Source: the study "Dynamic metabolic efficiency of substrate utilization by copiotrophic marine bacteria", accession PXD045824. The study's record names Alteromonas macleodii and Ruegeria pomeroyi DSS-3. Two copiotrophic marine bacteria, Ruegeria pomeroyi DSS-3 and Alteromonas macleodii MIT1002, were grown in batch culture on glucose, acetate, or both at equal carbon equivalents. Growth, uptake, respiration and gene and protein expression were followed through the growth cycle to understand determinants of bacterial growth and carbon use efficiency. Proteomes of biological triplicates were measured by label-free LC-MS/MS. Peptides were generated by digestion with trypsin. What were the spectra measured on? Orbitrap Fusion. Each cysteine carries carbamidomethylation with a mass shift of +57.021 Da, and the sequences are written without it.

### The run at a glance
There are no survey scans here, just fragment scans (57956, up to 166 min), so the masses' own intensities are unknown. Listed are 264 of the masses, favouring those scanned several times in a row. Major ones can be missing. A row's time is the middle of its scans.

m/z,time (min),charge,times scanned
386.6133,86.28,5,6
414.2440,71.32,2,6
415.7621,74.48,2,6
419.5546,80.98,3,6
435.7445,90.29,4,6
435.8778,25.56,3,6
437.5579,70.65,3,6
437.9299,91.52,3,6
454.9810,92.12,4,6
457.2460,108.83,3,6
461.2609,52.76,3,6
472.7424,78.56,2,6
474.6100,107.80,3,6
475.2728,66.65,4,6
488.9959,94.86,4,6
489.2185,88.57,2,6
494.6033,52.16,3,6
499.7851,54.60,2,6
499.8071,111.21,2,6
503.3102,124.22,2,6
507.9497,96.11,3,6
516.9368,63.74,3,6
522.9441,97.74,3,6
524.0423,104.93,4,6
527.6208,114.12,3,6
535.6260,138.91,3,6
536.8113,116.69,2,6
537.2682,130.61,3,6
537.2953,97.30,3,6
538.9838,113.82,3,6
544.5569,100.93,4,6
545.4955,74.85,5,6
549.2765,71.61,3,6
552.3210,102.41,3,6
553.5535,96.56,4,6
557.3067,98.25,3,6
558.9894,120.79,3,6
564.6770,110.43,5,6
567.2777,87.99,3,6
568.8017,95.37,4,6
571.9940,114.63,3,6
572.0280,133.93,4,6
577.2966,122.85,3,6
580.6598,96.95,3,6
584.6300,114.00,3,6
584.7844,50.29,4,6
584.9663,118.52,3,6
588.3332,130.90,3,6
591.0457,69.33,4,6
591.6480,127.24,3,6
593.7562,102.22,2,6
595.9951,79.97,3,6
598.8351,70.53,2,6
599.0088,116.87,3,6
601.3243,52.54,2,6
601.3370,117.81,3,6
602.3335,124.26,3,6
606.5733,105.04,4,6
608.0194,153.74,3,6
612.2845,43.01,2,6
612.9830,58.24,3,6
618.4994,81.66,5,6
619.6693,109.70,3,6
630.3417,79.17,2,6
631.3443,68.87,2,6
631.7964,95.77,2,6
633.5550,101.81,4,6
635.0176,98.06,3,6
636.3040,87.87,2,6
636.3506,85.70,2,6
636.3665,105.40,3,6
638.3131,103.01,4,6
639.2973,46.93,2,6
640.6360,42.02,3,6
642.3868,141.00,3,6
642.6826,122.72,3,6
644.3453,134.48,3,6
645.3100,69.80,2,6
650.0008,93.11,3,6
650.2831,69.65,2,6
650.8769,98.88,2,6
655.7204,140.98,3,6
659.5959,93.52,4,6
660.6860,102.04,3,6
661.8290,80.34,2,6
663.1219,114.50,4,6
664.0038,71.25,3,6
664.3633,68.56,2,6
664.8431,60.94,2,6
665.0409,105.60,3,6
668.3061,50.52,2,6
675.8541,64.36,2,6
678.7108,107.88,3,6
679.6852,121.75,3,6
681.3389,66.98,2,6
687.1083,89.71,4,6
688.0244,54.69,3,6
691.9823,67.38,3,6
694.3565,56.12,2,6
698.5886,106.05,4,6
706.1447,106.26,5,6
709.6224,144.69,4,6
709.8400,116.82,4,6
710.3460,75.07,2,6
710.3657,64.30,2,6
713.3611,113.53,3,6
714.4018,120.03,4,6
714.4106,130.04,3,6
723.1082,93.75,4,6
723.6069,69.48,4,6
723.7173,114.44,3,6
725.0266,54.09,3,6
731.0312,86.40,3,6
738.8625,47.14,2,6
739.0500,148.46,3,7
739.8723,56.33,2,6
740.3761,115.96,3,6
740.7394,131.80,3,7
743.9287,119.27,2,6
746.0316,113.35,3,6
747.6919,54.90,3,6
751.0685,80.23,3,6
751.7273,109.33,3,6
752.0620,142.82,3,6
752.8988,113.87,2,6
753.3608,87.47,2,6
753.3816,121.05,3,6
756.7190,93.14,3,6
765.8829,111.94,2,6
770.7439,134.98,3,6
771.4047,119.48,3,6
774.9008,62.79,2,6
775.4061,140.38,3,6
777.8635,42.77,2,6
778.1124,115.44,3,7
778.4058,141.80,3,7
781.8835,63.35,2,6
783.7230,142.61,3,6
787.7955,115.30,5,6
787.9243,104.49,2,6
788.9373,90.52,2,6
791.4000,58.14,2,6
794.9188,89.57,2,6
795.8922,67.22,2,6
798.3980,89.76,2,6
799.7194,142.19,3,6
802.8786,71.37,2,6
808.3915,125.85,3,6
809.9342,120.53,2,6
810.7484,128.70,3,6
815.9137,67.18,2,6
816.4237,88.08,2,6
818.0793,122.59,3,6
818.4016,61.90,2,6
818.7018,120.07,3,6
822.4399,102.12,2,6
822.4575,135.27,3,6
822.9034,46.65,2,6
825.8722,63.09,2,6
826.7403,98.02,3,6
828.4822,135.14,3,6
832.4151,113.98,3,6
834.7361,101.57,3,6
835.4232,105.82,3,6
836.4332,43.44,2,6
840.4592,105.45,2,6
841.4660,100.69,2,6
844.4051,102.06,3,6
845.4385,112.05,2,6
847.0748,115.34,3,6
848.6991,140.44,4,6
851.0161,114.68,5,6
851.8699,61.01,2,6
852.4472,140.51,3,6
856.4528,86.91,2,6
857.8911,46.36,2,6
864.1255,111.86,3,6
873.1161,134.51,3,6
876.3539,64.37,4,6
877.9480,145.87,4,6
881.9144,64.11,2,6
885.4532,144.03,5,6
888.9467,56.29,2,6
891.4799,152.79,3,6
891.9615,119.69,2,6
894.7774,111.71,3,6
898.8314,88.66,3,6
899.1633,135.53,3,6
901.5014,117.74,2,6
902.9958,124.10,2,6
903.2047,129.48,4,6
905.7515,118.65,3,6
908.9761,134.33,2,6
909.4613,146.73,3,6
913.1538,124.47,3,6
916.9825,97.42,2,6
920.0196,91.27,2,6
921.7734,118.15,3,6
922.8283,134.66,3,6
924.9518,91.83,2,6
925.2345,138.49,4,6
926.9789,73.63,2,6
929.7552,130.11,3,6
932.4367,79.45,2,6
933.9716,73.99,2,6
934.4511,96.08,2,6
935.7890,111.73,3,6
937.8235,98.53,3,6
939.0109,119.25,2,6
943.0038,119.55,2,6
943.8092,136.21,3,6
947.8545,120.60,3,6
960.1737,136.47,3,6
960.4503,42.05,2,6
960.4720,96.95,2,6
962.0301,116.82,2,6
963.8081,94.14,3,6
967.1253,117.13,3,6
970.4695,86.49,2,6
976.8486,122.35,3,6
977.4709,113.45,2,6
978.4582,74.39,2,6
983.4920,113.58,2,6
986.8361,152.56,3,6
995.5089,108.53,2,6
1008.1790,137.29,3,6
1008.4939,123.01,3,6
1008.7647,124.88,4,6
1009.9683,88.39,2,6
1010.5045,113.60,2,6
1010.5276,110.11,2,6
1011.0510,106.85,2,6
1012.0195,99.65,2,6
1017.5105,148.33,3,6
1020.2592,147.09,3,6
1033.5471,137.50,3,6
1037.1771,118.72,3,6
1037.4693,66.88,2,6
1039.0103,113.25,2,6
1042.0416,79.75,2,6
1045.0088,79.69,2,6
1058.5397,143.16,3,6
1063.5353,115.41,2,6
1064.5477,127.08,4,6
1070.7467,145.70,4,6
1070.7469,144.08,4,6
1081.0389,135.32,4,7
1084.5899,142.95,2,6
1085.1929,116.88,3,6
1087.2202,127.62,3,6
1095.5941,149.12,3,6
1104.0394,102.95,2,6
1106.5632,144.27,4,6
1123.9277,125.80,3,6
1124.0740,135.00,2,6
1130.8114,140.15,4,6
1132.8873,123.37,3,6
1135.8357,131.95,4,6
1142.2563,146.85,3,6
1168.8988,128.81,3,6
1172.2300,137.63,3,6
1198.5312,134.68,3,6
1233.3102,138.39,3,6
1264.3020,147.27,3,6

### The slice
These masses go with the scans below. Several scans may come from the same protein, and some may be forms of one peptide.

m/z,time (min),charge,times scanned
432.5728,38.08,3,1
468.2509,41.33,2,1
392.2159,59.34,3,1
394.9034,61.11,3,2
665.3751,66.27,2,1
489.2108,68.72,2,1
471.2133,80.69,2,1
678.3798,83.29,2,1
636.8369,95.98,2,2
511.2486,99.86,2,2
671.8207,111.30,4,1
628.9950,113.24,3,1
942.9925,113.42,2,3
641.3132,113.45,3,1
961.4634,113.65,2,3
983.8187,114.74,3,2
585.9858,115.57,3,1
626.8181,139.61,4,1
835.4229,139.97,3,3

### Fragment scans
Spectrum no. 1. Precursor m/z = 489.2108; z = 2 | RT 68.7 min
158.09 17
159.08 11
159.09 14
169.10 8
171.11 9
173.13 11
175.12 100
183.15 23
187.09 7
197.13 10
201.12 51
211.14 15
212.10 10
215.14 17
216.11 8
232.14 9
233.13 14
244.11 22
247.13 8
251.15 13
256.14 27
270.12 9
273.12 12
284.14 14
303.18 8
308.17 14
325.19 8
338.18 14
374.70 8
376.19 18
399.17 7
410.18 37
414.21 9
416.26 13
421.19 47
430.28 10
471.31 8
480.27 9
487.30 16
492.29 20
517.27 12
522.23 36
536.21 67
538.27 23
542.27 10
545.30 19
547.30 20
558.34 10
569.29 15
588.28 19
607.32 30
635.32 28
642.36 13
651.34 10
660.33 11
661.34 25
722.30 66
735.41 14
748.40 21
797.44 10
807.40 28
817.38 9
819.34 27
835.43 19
Top hit: SAPWDMDR
Probability: 99%
Source protein: Serine--glyoxylate transaminase, putative (SPO3029, Q5LP23)
Peak annotations:
175.12 y1
421.19 y3
536.21 y4
819.34 y6
410.18 y6(2+)
159.08 b2
158.09 y1-NH3
273.12 y2-NH3
399.17 int(PWD)
159.09 imm W

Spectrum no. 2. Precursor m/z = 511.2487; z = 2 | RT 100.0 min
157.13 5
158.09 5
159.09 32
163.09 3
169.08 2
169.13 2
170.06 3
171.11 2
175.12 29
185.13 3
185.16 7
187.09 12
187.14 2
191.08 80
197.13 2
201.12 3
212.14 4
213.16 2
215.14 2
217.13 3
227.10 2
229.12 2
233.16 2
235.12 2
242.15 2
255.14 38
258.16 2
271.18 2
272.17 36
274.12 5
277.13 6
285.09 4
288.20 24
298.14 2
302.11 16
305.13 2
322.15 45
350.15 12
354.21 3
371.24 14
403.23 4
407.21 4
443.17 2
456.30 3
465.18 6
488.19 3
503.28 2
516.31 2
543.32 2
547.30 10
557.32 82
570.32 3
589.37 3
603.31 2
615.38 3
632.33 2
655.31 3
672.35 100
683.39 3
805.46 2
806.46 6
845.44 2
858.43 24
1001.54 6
Top hit: YWDWVPR
Probability: 99%
Source protein: Serine--glyoxylate transaminase, putative (SPO3029, Q5LP23)
Peak annotations:
175.12 y1
272.17 y2
371.24 y3
557.32 y4
672.35 y5
858.43 y6
350.15 b2
465.18 b3
158.09 y1-NH3
255.14 y2-NH3
354.21 y3-NH3
655.31 y5-NH3
322.15 a2
169.13 int(VP-CO)
197.13 int(VP)
274.12 int(WD-CO)
302.11 int(WD)
488.19 int(WDW)
159.09 imm W

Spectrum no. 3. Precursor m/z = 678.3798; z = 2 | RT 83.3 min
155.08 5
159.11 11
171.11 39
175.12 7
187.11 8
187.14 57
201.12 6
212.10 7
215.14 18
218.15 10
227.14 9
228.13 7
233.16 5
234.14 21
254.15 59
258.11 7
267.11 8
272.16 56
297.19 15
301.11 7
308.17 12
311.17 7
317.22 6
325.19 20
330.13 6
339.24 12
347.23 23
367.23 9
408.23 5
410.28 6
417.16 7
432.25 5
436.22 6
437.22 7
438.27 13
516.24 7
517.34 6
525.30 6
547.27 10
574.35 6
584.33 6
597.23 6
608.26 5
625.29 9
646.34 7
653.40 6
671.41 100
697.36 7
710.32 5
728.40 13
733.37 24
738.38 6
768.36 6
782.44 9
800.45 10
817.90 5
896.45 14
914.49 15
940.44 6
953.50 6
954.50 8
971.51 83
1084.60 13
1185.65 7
Top hit: GITIGNEPGGILSK
Probability: 99%
Source protein: Amidohydrolase domain protein (SPO0955, Q5LUU7)
Peak annotations:
234.14 y2
347.23 y3
517.34 y5
574.35 y6
671.41 y7
800.45 y8
914.49 y9
971.51 y10
1084.60 y11
1185.65 y12
171.11 b2
272.16 b3
896.45 b10
653.40 y7-H2O
782.44 y8-H2O
953.50 y10-H2O
254.15 b3-H2O
367.23 b4-H2O
155.08 int(PG)
187.14 int(IT-CO)
201.12 int(LS)
212.10 int(PGG)
215.14 int(IT)
228.13 int(GGI)
301.11 int(GNE)
325.19 int(PGGI)
438.27 int(PGGIL)
525.30 int(PGGILS)
Probably mixed in: VAHECILDTRPLNDEGGVSVDDVAK (4+), giving y2 218.15, b3 308.17, y3 317.22, y4 432.25, b4 437.22, y5 547.27, y6 646.34, y7 733.37

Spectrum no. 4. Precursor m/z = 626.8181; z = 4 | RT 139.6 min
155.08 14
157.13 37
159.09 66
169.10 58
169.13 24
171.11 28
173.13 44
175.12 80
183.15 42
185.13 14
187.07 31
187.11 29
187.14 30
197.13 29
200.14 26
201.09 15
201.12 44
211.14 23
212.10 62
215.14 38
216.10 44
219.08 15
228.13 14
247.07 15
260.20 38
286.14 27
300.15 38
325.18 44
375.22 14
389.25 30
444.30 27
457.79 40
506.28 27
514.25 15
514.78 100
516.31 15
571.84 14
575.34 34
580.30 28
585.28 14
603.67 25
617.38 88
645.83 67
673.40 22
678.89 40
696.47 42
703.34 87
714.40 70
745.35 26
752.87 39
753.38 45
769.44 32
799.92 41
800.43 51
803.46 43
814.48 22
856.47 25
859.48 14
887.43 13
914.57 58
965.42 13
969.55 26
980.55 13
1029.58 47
Top hit: AAPNIYAGELVDMMPGLMADLRR
Probability: 90%
Source protein: Serine--glyoxylate transaminase, putative (SPO3029, Q5LP23)
Peak annotations:
175.12 y1
444.30 y3
514.78 y9(2+)
580.30 y10(2+)
645.83 y11(2+)
703.34 y12(2+)
752.87 y13(2+)
887.43 b9
506.28 y9-NH3(2+)
300.15 int(GEL)
325.18 int(PNI)
753.38 y13(2+) iso1

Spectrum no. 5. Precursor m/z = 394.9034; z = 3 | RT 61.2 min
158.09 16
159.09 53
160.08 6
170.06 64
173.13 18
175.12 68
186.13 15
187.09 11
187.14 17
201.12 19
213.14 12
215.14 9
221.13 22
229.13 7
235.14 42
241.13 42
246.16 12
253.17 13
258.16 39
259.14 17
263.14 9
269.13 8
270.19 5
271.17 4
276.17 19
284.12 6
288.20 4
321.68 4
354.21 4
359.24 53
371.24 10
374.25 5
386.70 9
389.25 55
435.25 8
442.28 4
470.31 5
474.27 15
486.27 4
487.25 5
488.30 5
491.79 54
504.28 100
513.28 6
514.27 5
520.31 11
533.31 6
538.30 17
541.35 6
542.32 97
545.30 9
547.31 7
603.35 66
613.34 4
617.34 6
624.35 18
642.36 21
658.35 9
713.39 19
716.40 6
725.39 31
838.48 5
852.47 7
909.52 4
Top hit: VTLRAPADLAR
Probability: 99%
Source protein: Riboflavin synthase (ribE, Q5LSK8)
Peak annotations:
175.12 y1
246.16 y2
359.24 y3
474.27 y4
545.30 y5
642.36 y6
321.68 y6(2+)
713.39 y7
435.25 y8(2+)
491.79 y9(2+)
542.32 y10(2+)
201.12 b2
470.31 b4
541.35 b5
271.17 b5(2+)
158.09 y1-NH3
229.13 y2-NH3
624.35 y6-H2O
852.47 y8-NH3
533.31 y10-H2O(2+)
173.13 a2
284.12 int(PAD)
371.24 int(TLR)
442.28 int(TLRA)

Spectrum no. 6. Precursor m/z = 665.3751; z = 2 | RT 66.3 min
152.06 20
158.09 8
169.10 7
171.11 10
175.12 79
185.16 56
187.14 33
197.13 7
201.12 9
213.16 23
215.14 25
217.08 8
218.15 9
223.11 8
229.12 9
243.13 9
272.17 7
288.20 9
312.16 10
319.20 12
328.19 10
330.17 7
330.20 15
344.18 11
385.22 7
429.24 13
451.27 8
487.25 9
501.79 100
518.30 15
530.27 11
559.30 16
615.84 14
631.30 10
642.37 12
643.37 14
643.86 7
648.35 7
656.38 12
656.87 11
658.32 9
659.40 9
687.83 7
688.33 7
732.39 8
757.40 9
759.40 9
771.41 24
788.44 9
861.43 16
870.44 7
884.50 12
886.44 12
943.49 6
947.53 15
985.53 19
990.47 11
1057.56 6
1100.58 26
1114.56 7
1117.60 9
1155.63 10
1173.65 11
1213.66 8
Top hit: VLDTLETNLRR
Probability: 99%
Source protein: Amidohydrolase domain protein (SPO0955, Q5LUU7)
Peak annotations:
175.12 y1
659.40 y5
330.20 y5(2+)
788.44 y6
451.27 y7(2+)
501.79 y8(2+)
1117.60 y9
559.30 y9(2+)
615.84 y10(2+)
213.16 b2
328.19 b3
429.24 b4
886.44 b8
1155.63 b10
158.09 y1-NH3
642.37 y5-NH3
771.41 y6-NH3
884.50 y7-NH3
985.53 y8-NH3
1100.58 y9-NH3
1213.66 y10-NH3
185.16 a2
656.38 prec-H2O(2+)
656.87 prec-NH3(2+)
187.14 int(TL-CO)
197.13 int(TL-H2O)
201.12 int(LD-CO)
215.14 int(TL)
217.08 int(DT)
229.12 int(LD)
243.13 int(LE)
312.16 int(LDT-H2O)
330.17 int(LDT)
344.18 int(TLE)
Probably mixed in: KGVSDGSKELEEDVAQTAK (3+), giving y2 218.15, y3 319.20, b5 487.25, y5 518.30, b7 631.30, y7 732.39, b8 759.40, y8 861.43, y9 990.47

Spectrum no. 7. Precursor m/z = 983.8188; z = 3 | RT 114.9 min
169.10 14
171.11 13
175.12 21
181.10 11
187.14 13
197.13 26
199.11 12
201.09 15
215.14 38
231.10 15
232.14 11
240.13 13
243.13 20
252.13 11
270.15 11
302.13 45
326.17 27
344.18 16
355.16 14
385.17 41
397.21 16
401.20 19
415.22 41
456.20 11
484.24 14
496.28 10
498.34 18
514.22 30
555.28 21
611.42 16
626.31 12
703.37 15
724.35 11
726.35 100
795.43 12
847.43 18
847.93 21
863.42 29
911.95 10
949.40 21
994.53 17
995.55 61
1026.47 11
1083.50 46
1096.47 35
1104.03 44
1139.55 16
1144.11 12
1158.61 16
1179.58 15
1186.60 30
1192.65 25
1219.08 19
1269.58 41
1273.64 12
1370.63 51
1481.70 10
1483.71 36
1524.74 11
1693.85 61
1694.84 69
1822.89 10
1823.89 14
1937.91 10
Top hit: LTEAVSAAPTADEPILTWGYHPSFYGR
Probability: 99%
Source protein: Amidohydrolase domain protein (SPO0955, Q5LUU7)
Peak annotations:
175.12 y1
232.14 y2
726.35 y6
863.42 y7
1026.47 y8
1083.50 y9
1269.58 y10
1370.63 y11
1483.71 y12
1693.85 y14
847.43 y14(2+)
1822.89 y15
911.95 y15(2+)
1937.91 y16
1104.03 y19(2+)
1139.55 y20(2+)
215.14 b2
344.18 b3
415.22 b4
197.13 b2-H2O
326.17 b3-H2O
397.21 b4-H2O
496.28 b5-H2O
994.53 b11-H2O
187.14 a2
169.10 int(AP)
171.11 int(AV)
181.10 int(PT-H2O)
199.11 int(PT)
201.09 int(EA)
231.10 int(TE)
240.13 int(AAP)
252.13 int(APT-H2O)
270.15 int(APT)
302.13 int(TEA)
385.17 int(PTAD)
401.20 int(TEAV)
514.22 int(PTADE)
847.93 y14(2+) iso1
1694.84 y14 iso1
1823.89 y15 iso1
Probably mixed in: ELLSSYDYPGDDIPIIR (2+), giving b2 243.13, y4 498.34, y5 611.42, y9 995.55, y10 1158.61, y11 1273.64

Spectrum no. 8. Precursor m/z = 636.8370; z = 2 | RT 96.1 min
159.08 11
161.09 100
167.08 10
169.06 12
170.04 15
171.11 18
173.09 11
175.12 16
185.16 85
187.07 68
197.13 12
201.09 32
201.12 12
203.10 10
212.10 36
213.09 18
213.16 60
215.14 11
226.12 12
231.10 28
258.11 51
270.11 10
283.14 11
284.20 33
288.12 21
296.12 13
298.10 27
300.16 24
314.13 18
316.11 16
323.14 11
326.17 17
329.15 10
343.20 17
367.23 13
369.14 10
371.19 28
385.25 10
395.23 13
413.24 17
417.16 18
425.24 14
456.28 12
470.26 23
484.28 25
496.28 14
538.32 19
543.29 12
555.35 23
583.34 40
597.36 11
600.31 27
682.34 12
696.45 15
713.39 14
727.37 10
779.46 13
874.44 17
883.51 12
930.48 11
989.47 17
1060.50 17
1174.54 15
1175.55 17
Top hit: LVAEGLLTEGEAA
Probability: 99%
Source protein: HAD-superfamily hydrolase, subfamily IA, variant 1 family protein (SPO3822, Q5LLU9)
Peak annotations:
161.09 y2
989.47 y10
213.16 b2
284.20 b3
413.24 b4
470.26 b5
583.34 b6
329.15 y4-H2O
395.23 b4-H2O
779.46 b8-H2O
185.16 a2
385.25 a4
555.35 a6
258.11 int(AEG)
270.11 int(TEG-H2O)
288.12 int(TEG)
298.10 int(EGE-H2O)
300.16 int(VAE)
316.11 int(EGE)
371.19 int(AEGL)
417.16 int(TEGE)

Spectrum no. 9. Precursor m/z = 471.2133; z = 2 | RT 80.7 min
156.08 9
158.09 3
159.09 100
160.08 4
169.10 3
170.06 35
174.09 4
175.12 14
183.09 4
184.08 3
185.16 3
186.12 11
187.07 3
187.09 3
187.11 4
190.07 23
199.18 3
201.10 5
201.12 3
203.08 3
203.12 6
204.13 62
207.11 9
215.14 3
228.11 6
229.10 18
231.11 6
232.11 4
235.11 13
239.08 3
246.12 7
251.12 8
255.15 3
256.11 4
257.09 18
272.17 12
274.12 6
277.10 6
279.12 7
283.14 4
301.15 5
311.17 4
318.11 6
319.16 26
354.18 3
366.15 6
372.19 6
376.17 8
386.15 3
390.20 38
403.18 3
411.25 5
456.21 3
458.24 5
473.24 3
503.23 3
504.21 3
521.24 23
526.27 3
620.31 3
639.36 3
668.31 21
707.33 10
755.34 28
Top hit: WSFMADGK
Probability: 99%
Source protein: Amidohydrolase domain protein (SPO0955, Q5LUU7)
Peak annotations:
204.13 y2
319.16 y3
390.20 y4
521.24 y5
668.31 y6
755.34 y7
274.12 b2
186.12 y2-H2O
187.11 y2-NH3
301.15 y3-H2O
372.19 y4-H2O
187.09 y4-NH3(2+)
503.23 y5-H2O
504.21 y5-NH3
256.11 b2-H2O
403.18 b3-H2O
246.12 a2
187.07 int(AD)
203.08 int(MA)
207.11 int(SF-CO)
235.11 int(SF)
251.12 int(FM-CO)
279.12 int(FM)
318.11 int(MAD)
366.15 int(SFM)
159.09 imm W

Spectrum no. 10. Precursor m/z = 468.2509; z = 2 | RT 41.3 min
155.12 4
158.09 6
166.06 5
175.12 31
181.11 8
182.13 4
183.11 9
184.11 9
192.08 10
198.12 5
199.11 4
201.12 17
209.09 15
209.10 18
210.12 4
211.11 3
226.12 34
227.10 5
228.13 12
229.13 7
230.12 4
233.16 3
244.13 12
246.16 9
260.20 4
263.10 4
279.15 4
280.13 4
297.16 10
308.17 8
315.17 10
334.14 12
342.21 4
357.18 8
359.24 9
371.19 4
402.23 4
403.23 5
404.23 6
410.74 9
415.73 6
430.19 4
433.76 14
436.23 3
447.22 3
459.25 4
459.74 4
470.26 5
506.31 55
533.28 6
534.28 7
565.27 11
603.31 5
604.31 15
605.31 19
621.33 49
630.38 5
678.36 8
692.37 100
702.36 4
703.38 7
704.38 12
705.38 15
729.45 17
Top hit: DKADFIAR
Probability: 99%
Source protein: Amidohydrolase domain protein (SPO0955, Q5LUU7)
Peak annotations:
175.12 y1
246.16 y2
359.24 y3
506.31 y4
621.33 y5
692.37 y6
410.74 y7(2+)
244.13 b2
315.17 b3
430.19 b4
158.09 y1-NH3
229.13 y2-NH3
342.21 y3-NH3
604.31 y5-NH3
402.23 y7-NH3(2+)
226.12 b2-H2O
227.10 b2-NH3
297.16 b3-H2O
280.13 b5-H2O(2+)
459.25 prec-H2O(2+)
263.10 int(DF)
334.14 int(ADF)
447.22 int(ADFI)
459.74 prec-H2O(2+) iso1

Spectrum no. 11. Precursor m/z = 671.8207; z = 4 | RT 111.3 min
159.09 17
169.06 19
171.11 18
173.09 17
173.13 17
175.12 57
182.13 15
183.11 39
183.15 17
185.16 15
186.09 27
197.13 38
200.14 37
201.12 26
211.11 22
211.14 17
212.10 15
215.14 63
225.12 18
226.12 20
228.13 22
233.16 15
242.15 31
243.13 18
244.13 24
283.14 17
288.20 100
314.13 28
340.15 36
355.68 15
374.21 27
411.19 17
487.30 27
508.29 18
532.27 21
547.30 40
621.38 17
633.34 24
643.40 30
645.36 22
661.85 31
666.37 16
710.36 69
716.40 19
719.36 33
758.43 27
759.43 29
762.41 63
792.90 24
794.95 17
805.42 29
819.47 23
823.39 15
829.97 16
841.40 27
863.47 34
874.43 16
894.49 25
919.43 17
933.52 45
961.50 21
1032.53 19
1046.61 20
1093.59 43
Top hit: ANPTDFYQYFDGTAPTHHLYGLR
Probability: 99%
Source protein: Serine--glyoxylate transaminase, putative (SPO3029, Q5LP23)
Peak annotations:
175.12 y1
288.20 y2
508.29 y4
621.38 y5
758.43 y6
1093.59 y9
547.30 y9(2+)
633.34 y11(2+)
661.85 y12(2+)
719.36 y13(2+)
792.90 y14(2+)
874.43 y15(2+)
186.09 b2
283.14 b3
710.36 y13-H2O(2+)
169.06 b2-NH3
314.13 int(PTD)

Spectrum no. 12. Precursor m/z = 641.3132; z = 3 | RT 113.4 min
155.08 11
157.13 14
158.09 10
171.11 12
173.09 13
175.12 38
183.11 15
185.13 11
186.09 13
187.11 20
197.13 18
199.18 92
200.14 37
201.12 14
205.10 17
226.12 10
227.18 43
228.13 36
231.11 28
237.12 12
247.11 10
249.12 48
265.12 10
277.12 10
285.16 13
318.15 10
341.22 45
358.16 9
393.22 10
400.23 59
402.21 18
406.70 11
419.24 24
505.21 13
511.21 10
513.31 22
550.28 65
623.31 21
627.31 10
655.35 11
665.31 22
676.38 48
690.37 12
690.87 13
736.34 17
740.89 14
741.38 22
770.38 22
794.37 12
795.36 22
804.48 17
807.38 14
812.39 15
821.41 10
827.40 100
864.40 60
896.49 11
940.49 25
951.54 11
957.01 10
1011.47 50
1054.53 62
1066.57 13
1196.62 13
Top hit: QVQDGVNAVFGAADMPFR
Probability: 99%
Source protein: Amidohydrolase domain protein (SPO0955, Q5LUU7)
Peak annotations:
175.12 y1
419.24 y3
550.28 y4
665.31 y5
736.34 y6
807.38 y7
864.40 y8
1011.47 y9
228.13 b2
627.31 b6
812.39 b8
158.09 y1-NH3
402.21 y3-NH3
511.21 b5-NH3
794.37 b8-H2O
795.36 b8-NH3
200.14 a2
285.16 int(VNA)
Probably mixed in: EFYTALEDFKYLPAGR (3+), giving b2 277.12, y4 400.23, y5 513.31, y6 676.38, y7 804.48, y8 951.54, y9 1066.57

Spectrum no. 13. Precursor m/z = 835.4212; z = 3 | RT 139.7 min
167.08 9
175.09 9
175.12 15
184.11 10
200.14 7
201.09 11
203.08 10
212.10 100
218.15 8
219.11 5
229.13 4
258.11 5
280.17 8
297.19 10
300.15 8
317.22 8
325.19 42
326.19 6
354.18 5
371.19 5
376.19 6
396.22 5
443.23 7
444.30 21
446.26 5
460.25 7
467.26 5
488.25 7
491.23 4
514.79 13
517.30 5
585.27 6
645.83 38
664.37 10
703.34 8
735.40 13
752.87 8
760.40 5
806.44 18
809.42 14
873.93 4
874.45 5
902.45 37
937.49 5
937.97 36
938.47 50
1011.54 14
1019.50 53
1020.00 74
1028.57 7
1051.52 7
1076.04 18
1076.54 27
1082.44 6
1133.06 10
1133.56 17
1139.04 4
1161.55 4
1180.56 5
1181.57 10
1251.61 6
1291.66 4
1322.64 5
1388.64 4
The same neutral mass as scan 4, at another charge and at about the same time. Shared peaks include scan 4's y1, y3, y9(2+), y11(2+), y12(2+) and y13(2+).
Top hit: AAPNIYAGELVDMMPGLMADLRR
Probability: 99%
Source protein: Serine--glyoxylate transaminase, putative (SPO3029, Q5LP23)
Peak annotations:
175.12 y1
444.30 y3
280.17 y4(2+)
1028.57 y9
514.79 y9(2+)
645.83 y11(2+)
703.34 y12(2+)
752.87 y13(2+)
809.42 y14(2+)
873.93 y15(2+)
902.45 y16(2+)
937.97 y17(2+)
1019.50 y18(2+)
1076.04 y19(2+)
1133.06 y20(2+)
354.18 b4
467.26 b5
1011.54 y9-NH3
1388.64 y12-NH3
258.11 int(AGE)
300.15 int(GEL)
325.19 int(PNI)
371.19 int(AGEL)
396.22 int(APNI)
585.27 int(PGLMAD)
938.47 y17(2+) iso1
1020.00 y18(2+) iso1
1076.54 y19(2+) iso1
1133.56 y20(2+) iso1
Probably mixed in: AMTDFASASAEVAAENMAAFAEVAK (3+), giving b2 203.08, y2 218.15, y3 317.22, y4 446.26, y5 517.30, y7 735.40, y8 806.44, y10 1051.52, b11 1082.44, y11 1180.56, y12 1251.61, y13 1322.64

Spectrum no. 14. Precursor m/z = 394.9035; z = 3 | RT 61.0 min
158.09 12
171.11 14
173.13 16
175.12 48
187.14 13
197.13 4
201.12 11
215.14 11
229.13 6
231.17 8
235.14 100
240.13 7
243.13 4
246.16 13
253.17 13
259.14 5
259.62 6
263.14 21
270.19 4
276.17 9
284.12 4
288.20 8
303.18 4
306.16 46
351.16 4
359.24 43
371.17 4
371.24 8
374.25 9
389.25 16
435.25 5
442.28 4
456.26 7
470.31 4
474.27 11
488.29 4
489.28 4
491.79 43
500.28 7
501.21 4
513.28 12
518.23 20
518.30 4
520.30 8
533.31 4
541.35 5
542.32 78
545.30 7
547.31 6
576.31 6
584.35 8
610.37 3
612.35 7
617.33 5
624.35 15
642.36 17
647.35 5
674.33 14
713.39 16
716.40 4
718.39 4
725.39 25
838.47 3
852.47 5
The same precursor as scan 5 and at about the same time. The peaks in common include scan 5's y3, y4, y5, y6, y7, y8(2+), y9(2+) and y10(2+).
Top hit: VTLRAPADLAR
Probability: 99%
Source protein: Riboflavin synthase (ribE, Q5LSK8)
Peak annotations:
175.12 y1
246.16 y2
359.24 y3
474.27 y4
545.30 y5
642.36 y6
713.39 y7
435.25 y8(2+)
491.79 y9(2+)
542.32 y10(2+)
201.12 b2
470.31 b4
541.35 b5
158.09 y1-NH3
229.13 y2-NH3
456.26 y4-H2O
624.35 y6-H2O
852.47 y8-NH3
533.31 y10-H2O(2+)
173.13 a2
187.14 int(TL-CO)
197.13 int(TL-H2O)
215.14 int(TL)
240.13 int(APA)
270.19 int(LR)
284.12 int(PAD)
371.24 int(TLR)
442.28 int(TLRA)

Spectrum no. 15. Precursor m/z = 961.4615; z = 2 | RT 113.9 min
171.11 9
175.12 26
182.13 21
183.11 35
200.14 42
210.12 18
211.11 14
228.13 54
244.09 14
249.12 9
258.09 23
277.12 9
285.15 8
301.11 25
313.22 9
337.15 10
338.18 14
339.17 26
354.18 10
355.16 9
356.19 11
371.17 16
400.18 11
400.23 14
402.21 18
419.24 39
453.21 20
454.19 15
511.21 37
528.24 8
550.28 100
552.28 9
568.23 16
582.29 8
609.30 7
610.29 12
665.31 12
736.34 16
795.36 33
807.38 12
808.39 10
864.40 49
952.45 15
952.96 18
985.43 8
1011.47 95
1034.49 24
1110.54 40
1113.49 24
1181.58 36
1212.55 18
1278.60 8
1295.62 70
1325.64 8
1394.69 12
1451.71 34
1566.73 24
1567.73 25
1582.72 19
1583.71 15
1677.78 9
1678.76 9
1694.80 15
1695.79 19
The same neutral mass as scan 12, in a different charge state and at about the same time. Recurring here: that scan's y1, y3, y4, y5, y6, y7, y8 and y9.
Top hit: QVQDGVNAVFGAADMPFR
Probability: 99%
Source protein: Amidohydrolase domain protein (SPO0955, Q5LUU7)
Peak annotations:
175.12 y1
419.24 y3
550.28 y4
665.31 y5
736.34 y6
807.38 y7
864.40 y8
1011.47 y9
1110.54 y10
1181.58 y11
1295.62 y12
1394.69 y13
1451.71 y14
1566.73 y15
1694.80 y16
228.13 b2
356.19 b3
528.24 b5
402.21 y3-NH3
582.29 y11-H2O(2+)
1278.60 y12-NH3
210.12 b2-H2O
211.11 b2-NH3
338.18 b3-H2O
339.17 b3-NH3
453.21 b4-H2O
454.19 b4-NH3
511.21 b5-NH3
609.30 b6-H2O
610.29 b6-NH3
795.36 b8-NH3
1582.72 b16-H2O
1583.71 b16-NH3
200.14 a2
244.09 int(QD)
285.15 int(VNA)
301.11 int(QDG)
400.18 int(VQDG)
1567.73 y15 iso1
Probably mixed in: GLGLPCIVGASDMEFQTK (2+), giving b2 171.11, y8 985.43, y10 1113.49, y11 1212.55, y12 1325.64

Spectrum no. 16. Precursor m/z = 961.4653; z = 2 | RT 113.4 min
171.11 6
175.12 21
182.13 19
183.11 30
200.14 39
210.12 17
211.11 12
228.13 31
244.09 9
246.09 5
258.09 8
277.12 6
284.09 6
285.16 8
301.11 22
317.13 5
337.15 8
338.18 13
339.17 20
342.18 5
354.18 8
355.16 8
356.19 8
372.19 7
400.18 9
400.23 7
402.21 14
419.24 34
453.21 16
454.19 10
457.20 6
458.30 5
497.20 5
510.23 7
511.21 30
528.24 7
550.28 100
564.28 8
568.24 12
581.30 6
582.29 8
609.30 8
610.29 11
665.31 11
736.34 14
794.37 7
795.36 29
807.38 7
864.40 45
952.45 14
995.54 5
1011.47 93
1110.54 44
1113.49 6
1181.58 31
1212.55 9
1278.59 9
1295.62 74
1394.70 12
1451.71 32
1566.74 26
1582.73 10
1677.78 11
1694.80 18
Same neutral mass as scan 12, in a different charge state and at about the same time. Recurring here: that scan's y1, y3, y4, y5, y6, y7, y8 and y9.
Top hit: QVQDGVNAVFGAADMPFR
Probability: 99%
Source protein: Amidohydrolase domain protein (SPO0955, Q5LUU7)
Peak annotations:
175.12 y1
419.24 y3
550.28 y4
665.31 y5
736.34 y6
807.38 y7
864.40 y8
1011.47 y9
1110.54 y10
1181.58 y11
1295.62 y12
1394.70 y13
1451.71 y14
1566.74 y15
1694.80 y16
228.13 b2
356.19 b3
528.24 b5
402.21 y3-NH3
582.29 y11-H2O(2+)
1278.59 y12-NH3
1677.78 y16-NH3
210.12 b2-H2O
211.11 b2-NH3
338.18 b3-H2O
339.17 b3-NH3
453.21 b4-H2O
454.19 b4-NH3
510.23 b5-H2O
511.21 b5-NH3
609.30 b6-H2O
610.29 b6-NH3
794.37 b8-H2O
795.36 b8-NH3
1582.73 b16-H2O
200.14 a2
952.45 prec-H2O(2+)
171.11 int(AV)
244.09 int(QD)
285.16 int(VNA)
301.11 int(QDG)
342.18 int(GVNA)
400.18 int(VQDG)

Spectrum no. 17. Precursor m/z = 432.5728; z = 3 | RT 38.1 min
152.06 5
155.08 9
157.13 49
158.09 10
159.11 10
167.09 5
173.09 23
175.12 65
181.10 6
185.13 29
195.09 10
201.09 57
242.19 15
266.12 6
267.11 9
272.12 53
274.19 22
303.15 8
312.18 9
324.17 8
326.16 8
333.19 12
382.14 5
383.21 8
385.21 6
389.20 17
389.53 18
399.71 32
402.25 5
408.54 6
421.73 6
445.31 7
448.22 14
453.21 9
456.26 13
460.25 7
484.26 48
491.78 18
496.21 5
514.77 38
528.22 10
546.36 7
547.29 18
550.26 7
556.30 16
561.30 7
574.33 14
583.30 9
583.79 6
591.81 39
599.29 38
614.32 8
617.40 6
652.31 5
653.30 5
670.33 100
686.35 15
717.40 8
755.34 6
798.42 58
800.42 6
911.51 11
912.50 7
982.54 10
Top hit: IAEALKADTAHR
Probability: 99%
Source protein: Serine--glyoxylate transaminase, putative (SPO3029, Q5LP23)
Peak annotations:
175.12 y1
312.18 y2
383.21 y3
484.26 y4
599.29 y5
670.33 y6
798.42 y7
399.71 y7(2+)
911.51 y8
456.26 y8(2+)
982.54 y9
491.78 y9(2+)
556.30 y10(2+)
591.81 y11(2+)
185.13 b2
561.30 b11(2+)
158.09 y1-NH3
652.31 y6-H2O
653.30 y6-NH3
547.29 y10-H2O(2+)
583.30 y11-NH3(2+)
157.13 a2
155.08 int(TA-H2O)
173.09 int(TA)
201.09 int(AE)
242.19 int(LK)
272.12 int(AEA)

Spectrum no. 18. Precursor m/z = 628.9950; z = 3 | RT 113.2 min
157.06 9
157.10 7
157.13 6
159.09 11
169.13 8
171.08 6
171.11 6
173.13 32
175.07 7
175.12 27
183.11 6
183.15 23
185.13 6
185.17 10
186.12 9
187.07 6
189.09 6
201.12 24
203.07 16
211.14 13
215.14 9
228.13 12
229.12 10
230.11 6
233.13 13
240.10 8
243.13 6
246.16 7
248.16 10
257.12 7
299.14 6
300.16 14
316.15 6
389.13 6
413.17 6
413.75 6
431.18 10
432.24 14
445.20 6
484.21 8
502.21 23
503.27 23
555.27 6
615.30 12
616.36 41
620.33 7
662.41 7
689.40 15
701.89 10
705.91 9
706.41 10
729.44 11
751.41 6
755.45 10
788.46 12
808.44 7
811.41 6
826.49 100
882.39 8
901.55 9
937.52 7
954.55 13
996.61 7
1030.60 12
Top hit: SDLDAISTQQPILAWAR
Probability: 90%
Source protein: Amidohydrolase domain protein (SPO0955, Q5LUU7)
Peak annotations:
175.12 y1
246.16 y2
432.24 y3
503.27 y4
616.36 y5
729.44 y6
826.49 y7
413.75 y7(2+)
954.55 y8
203.07 b2
316.15 b3
431.18 b4
502.21 b5
615.30 b6
937.52 y8-NH3
413.17 b4-H2O
484.21 b5-H2O
175.07 a2
157.13 int(AI-CO)
171.08 int(ST-H2O)
173.13 int(IS-CO)
183.11 int(IS-H2O)
183.15 int(PI-CO)
185.13 int(AI)
187.07 int(DA)
189.09 int(ST)
201.12 int(IS)
211.14 int(PI)
230.11 int(TQ)
257.12 int(QQ)
300.16 int(LDA)
445.20 int(STQQ)
159.09 imm W

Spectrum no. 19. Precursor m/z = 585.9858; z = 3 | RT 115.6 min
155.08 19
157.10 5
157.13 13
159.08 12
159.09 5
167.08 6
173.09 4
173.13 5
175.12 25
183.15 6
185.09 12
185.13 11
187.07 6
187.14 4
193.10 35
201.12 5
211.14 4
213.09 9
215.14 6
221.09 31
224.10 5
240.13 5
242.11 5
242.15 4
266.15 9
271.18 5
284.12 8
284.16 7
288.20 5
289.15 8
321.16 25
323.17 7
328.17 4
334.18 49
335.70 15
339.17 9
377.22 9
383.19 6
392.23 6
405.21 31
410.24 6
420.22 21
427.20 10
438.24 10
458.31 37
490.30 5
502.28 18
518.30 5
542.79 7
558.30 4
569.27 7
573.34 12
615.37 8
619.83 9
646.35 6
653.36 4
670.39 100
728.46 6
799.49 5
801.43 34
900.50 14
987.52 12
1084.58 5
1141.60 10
Top hit: GYLAIPGPSVMPDAVLR
Probability: 99%
Source protein: Serine--glyoxylate transaminase, putative (SPO3029, Q5LP23)
Peak annotations:
175.12 y1
288.20 y2
458.31 y4
573.34 y5
670.39 y6
335.70 y6(2+)
801.43 y7
900.50 y8
987.52 y9
1084.58 y10
542.79 y10(2+)
1141.60 y11
619.83 y12(2+)
221.09 b2
334.18 b3
405.21 b4
518.30 b5
271.18 y2-NH3
653.36 y6-NH3
193.10 a2
377.22 a4
490.30 a5
155.08 int(PG)
157.10 int(PS-CO)
157.13 int(LA-CO)
159.08 int(DA-CO)
167.08 int(PS-H2O)
183.15 int(IP-CO)
185.09 int(PS)
185.13 int(LA)
187.07 int(DA)
211.14 int(IP)
213.09 int(PD)
224.10 int(GPS-H2O)
242.11 int(GPS)
266.15 int(PSV-H2O)
284.12 int(PDA)
284.16 int(PSV)
328.17 int(VMP)
339.17 int(PGPS)
383.19 int(PDAV)
438.24 int(PGPSV)
569.27 int(PGPSVM)

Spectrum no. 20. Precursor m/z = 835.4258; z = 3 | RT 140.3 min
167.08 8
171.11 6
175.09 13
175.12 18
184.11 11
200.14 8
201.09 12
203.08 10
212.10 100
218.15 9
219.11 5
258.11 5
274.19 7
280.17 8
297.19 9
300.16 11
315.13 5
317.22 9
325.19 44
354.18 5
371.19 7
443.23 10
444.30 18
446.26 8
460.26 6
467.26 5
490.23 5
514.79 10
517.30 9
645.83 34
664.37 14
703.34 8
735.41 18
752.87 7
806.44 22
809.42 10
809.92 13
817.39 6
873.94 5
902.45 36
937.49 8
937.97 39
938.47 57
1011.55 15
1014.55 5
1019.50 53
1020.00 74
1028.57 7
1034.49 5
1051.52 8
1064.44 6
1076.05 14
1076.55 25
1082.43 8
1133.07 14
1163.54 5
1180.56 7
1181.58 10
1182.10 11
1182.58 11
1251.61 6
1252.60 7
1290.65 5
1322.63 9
The same neutral mass as scan 4, at another charge. The peaks in common include that scan's y1, y3, y9(2+), y11(2+), y12(2+) and y13(2+).
Top hit: AAPNIYAGELVDMMPGLMADLRR
Probability: 90%
Source protein: Serine--glyoxylate transaminase, putative (SPO3029, Q5LP23)
Peak annotations:
175.12 y1
444.30 y3
280.17 y4(2+)
1028.57 y9
514.79 y9(2+)
1290.65 y11
645.83 y11(2+)
703.34 y12(2+)
752.87 y13(2+)
809.42 y14(2+)
873.94 y15(2+)
902.45 y16(2+)
937.97 y17(2+)
1019.50 y18(2+)
1076.05 y19(2+)
1133.07 y20(2+)
1181.58 y21(2+)
354.18 b4
467.26 b5
1011.55 y9-NH3
258.11 int(AGE)
300.16 int(GEL)
325.19 int(PNI)
371.19 int(AGEL)
809.92 y14(2+) iso1
938.47 y17(2+) iso1
1020.00 y18(2+) iso1
1076.55 y19(2+) iso1
Probably mixed in: AMTDFASASAEVAAENMAAFAEVAK (3+), giving b2 203.08, y2 218.15, y3 317.22, y5 517.30, y6 664.37, y7 735.41, y8 806.44, y9 937.49, y11 1180.56, y12 1251.61, y13 1322.63

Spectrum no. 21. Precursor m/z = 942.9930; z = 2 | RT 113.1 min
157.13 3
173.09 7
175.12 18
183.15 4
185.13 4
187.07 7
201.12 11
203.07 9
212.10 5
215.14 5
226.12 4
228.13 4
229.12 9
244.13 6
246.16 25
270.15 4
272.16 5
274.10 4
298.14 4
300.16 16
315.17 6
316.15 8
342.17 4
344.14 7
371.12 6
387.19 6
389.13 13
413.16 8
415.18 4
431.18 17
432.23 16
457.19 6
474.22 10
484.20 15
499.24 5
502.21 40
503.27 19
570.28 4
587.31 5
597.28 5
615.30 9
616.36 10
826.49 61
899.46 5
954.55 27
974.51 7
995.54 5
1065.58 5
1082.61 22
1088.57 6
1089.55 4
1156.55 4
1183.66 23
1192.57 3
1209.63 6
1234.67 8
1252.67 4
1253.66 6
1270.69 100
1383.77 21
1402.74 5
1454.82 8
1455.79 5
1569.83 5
Same neutral mass as scan 18, in a different charge state and at about the same time. Recurring here: that scan's b6, y1, y2, y3, y4, y5, y7 and y8.
Top hit: SDLDAISTQQPILAWAR
Probability: 99%
Source protein: Amidohydrolase domain protein (SPO0955, Q5LUU7)
Peak annotations:
175.12 y1
246.16 y2
432.23 y3
503.27 y4
616.36 y5
826.49 y7
954.55 y8
1082.61 y9
1183.66 y10
1270.69 y11
1383.77 y12
1454.82 y13
1569.83 y14
203.07 b2
316.15 b3
431.18 b4
502.21 b5
615.30 b6
1156.55 b11
1065.58 y9-NH3
1252.67 y11-H2O
1253.66 y11-NH3
298.14 b3-H2O
413.16 b4-H2O
484.20 b5-H2O
597.28 b6-H2O
474.22 a5
587.31 a6
157.13 int(AI-CO)
185.13 int(AI)
187.07 int(DA)
201.12 int(IS)
226.12 int(QP)
229.12 int(DL)
272.16 int(AIS)
300.16 int(LDA)
344.14 int(DLD)
387.19 int(DAIS)
415.18 int(DLDA)

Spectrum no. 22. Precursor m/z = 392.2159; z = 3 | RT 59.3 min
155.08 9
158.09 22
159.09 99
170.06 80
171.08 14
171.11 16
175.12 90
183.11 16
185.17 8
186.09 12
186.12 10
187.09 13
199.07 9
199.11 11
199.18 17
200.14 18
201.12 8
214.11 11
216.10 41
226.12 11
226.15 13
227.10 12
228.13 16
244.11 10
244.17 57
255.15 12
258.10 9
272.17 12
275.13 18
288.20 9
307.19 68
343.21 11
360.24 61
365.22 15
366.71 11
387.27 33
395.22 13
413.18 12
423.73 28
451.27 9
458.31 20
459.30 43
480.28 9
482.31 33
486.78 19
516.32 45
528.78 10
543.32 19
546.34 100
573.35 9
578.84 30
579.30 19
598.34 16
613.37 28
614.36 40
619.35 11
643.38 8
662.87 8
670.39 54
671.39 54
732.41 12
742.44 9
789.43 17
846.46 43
Top hit: TNLGGWSVGKR
Probability: 99%
Source protein: Riboflavin synthase (ribE, Q5LSK8)
Peak annotations:
175.12 y1
360.24 y3
459.30 y4
546.34 y5
732.41 y6
366.71 y6(2+)
789.43 y7
395.22 y7(2+)
846.46 y8
423.73 y8(2+)
480.28 y9(2+)
216.10 b2
158.09 y1-NH3
343.21 y3-NH3
528.78 y10-NH3(2+)
199.07 b2-NH3
228.13 int(LGG)
159.09 imm W

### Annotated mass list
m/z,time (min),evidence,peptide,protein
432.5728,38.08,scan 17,IAEALKADTAHR,"Serine--glyoxylate transaminase, putative (Q5LP23)"
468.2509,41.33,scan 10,DKADFIAR,Amidohydrolase domain protein (Q5LUU7)
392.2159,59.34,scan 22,TNLGGWSVGKR,ribE
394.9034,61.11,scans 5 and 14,VTLRAPADLAR,ribE
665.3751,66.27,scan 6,VLDTLETNLRR,Amidohydrolase domain protein (Q5LUU7)
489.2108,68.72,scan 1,SAPWDMDR,"Serine--glyoxylate transaminase, putative (Q5LP23)"
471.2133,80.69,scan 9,WSFMADGK,Amidohydrolase domain protein (Q5LUU7)
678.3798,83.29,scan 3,GITIGNEPGGILSK,Amidohydrolase domain protein (Q5LUU7)
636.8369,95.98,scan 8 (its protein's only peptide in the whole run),LVAEGLLTEGEAA,"HAD-superfamily hydrolase, subfamily IA, variant 1 family protein (Q5LLU9) (rests on one peptide)"
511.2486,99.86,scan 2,YWDWVPR,"Serine--glyoxylate transaminase, putative (Q5LP23)"
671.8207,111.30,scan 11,ANPTDFYQYFDGTAPTHHLYGLR,"Serine--glyoxylate transaminase, putative (Q5LP23)"
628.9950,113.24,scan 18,SDLDAISTQQPILAWAR,Amidohydrolase domain protein (Q5LUU7)
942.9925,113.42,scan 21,SDLDAISTQQPILAWAR,Amidohydrolase domain protein (Q5LUU7)
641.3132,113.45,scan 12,QVQDGVNAVFGAADMPFR,Amidohydrolase domain protein (Q5LUU7)
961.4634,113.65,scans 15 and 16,QVQDGVNAVFGAADMPFR,Amidohydrolase domain protein (Q5LUU7)
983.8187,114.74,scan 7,LTEAVSAAPTADEPILTWGYHPSFYGR,Amidohydrolase domain protein (Q5LUU7)
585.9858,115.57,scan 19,GYLAIPGPSVMPDAVLR,"Serine--glyoxylate transaminase, putative (Q5LP23)"
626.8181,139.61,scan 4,AAPNIYAGELVDMMPGLMADLRR,"Serine--glyoxylate transaminase, putative (Q5LP23)"
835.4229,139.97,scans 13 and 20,AAPNIYAGELVDMMPGLMADLRR,"Serine--glyoxylate transaminase, putative (Q5LP23)"

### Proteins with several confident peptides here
- Scans 1, 2, 4, 11, 13, 17, 19 and 20: 6 peptides of Serine--glyoxylate transaminase, putative (SPO3029, Q5LP23). These scans cover residues 12-28, 33-55, 119-138 and 232-261 of its 402 residues.
- Scans 3, 6, 7, 9, 10, 12, 15, 16, 18 and 21: 7 peptides of Amidohydrolase domain protein (SPO0955, Q5LUU7). These scans cover residues 143-177, 181-197, 274-313 and 408-418 of its 631 residues.
- Scans 5, 14 and 22: 2 peptides of Riboflavin synthase (ribE, Q5LSK8). These scans cover residues 69-79 and 119-129 of its 195 residues.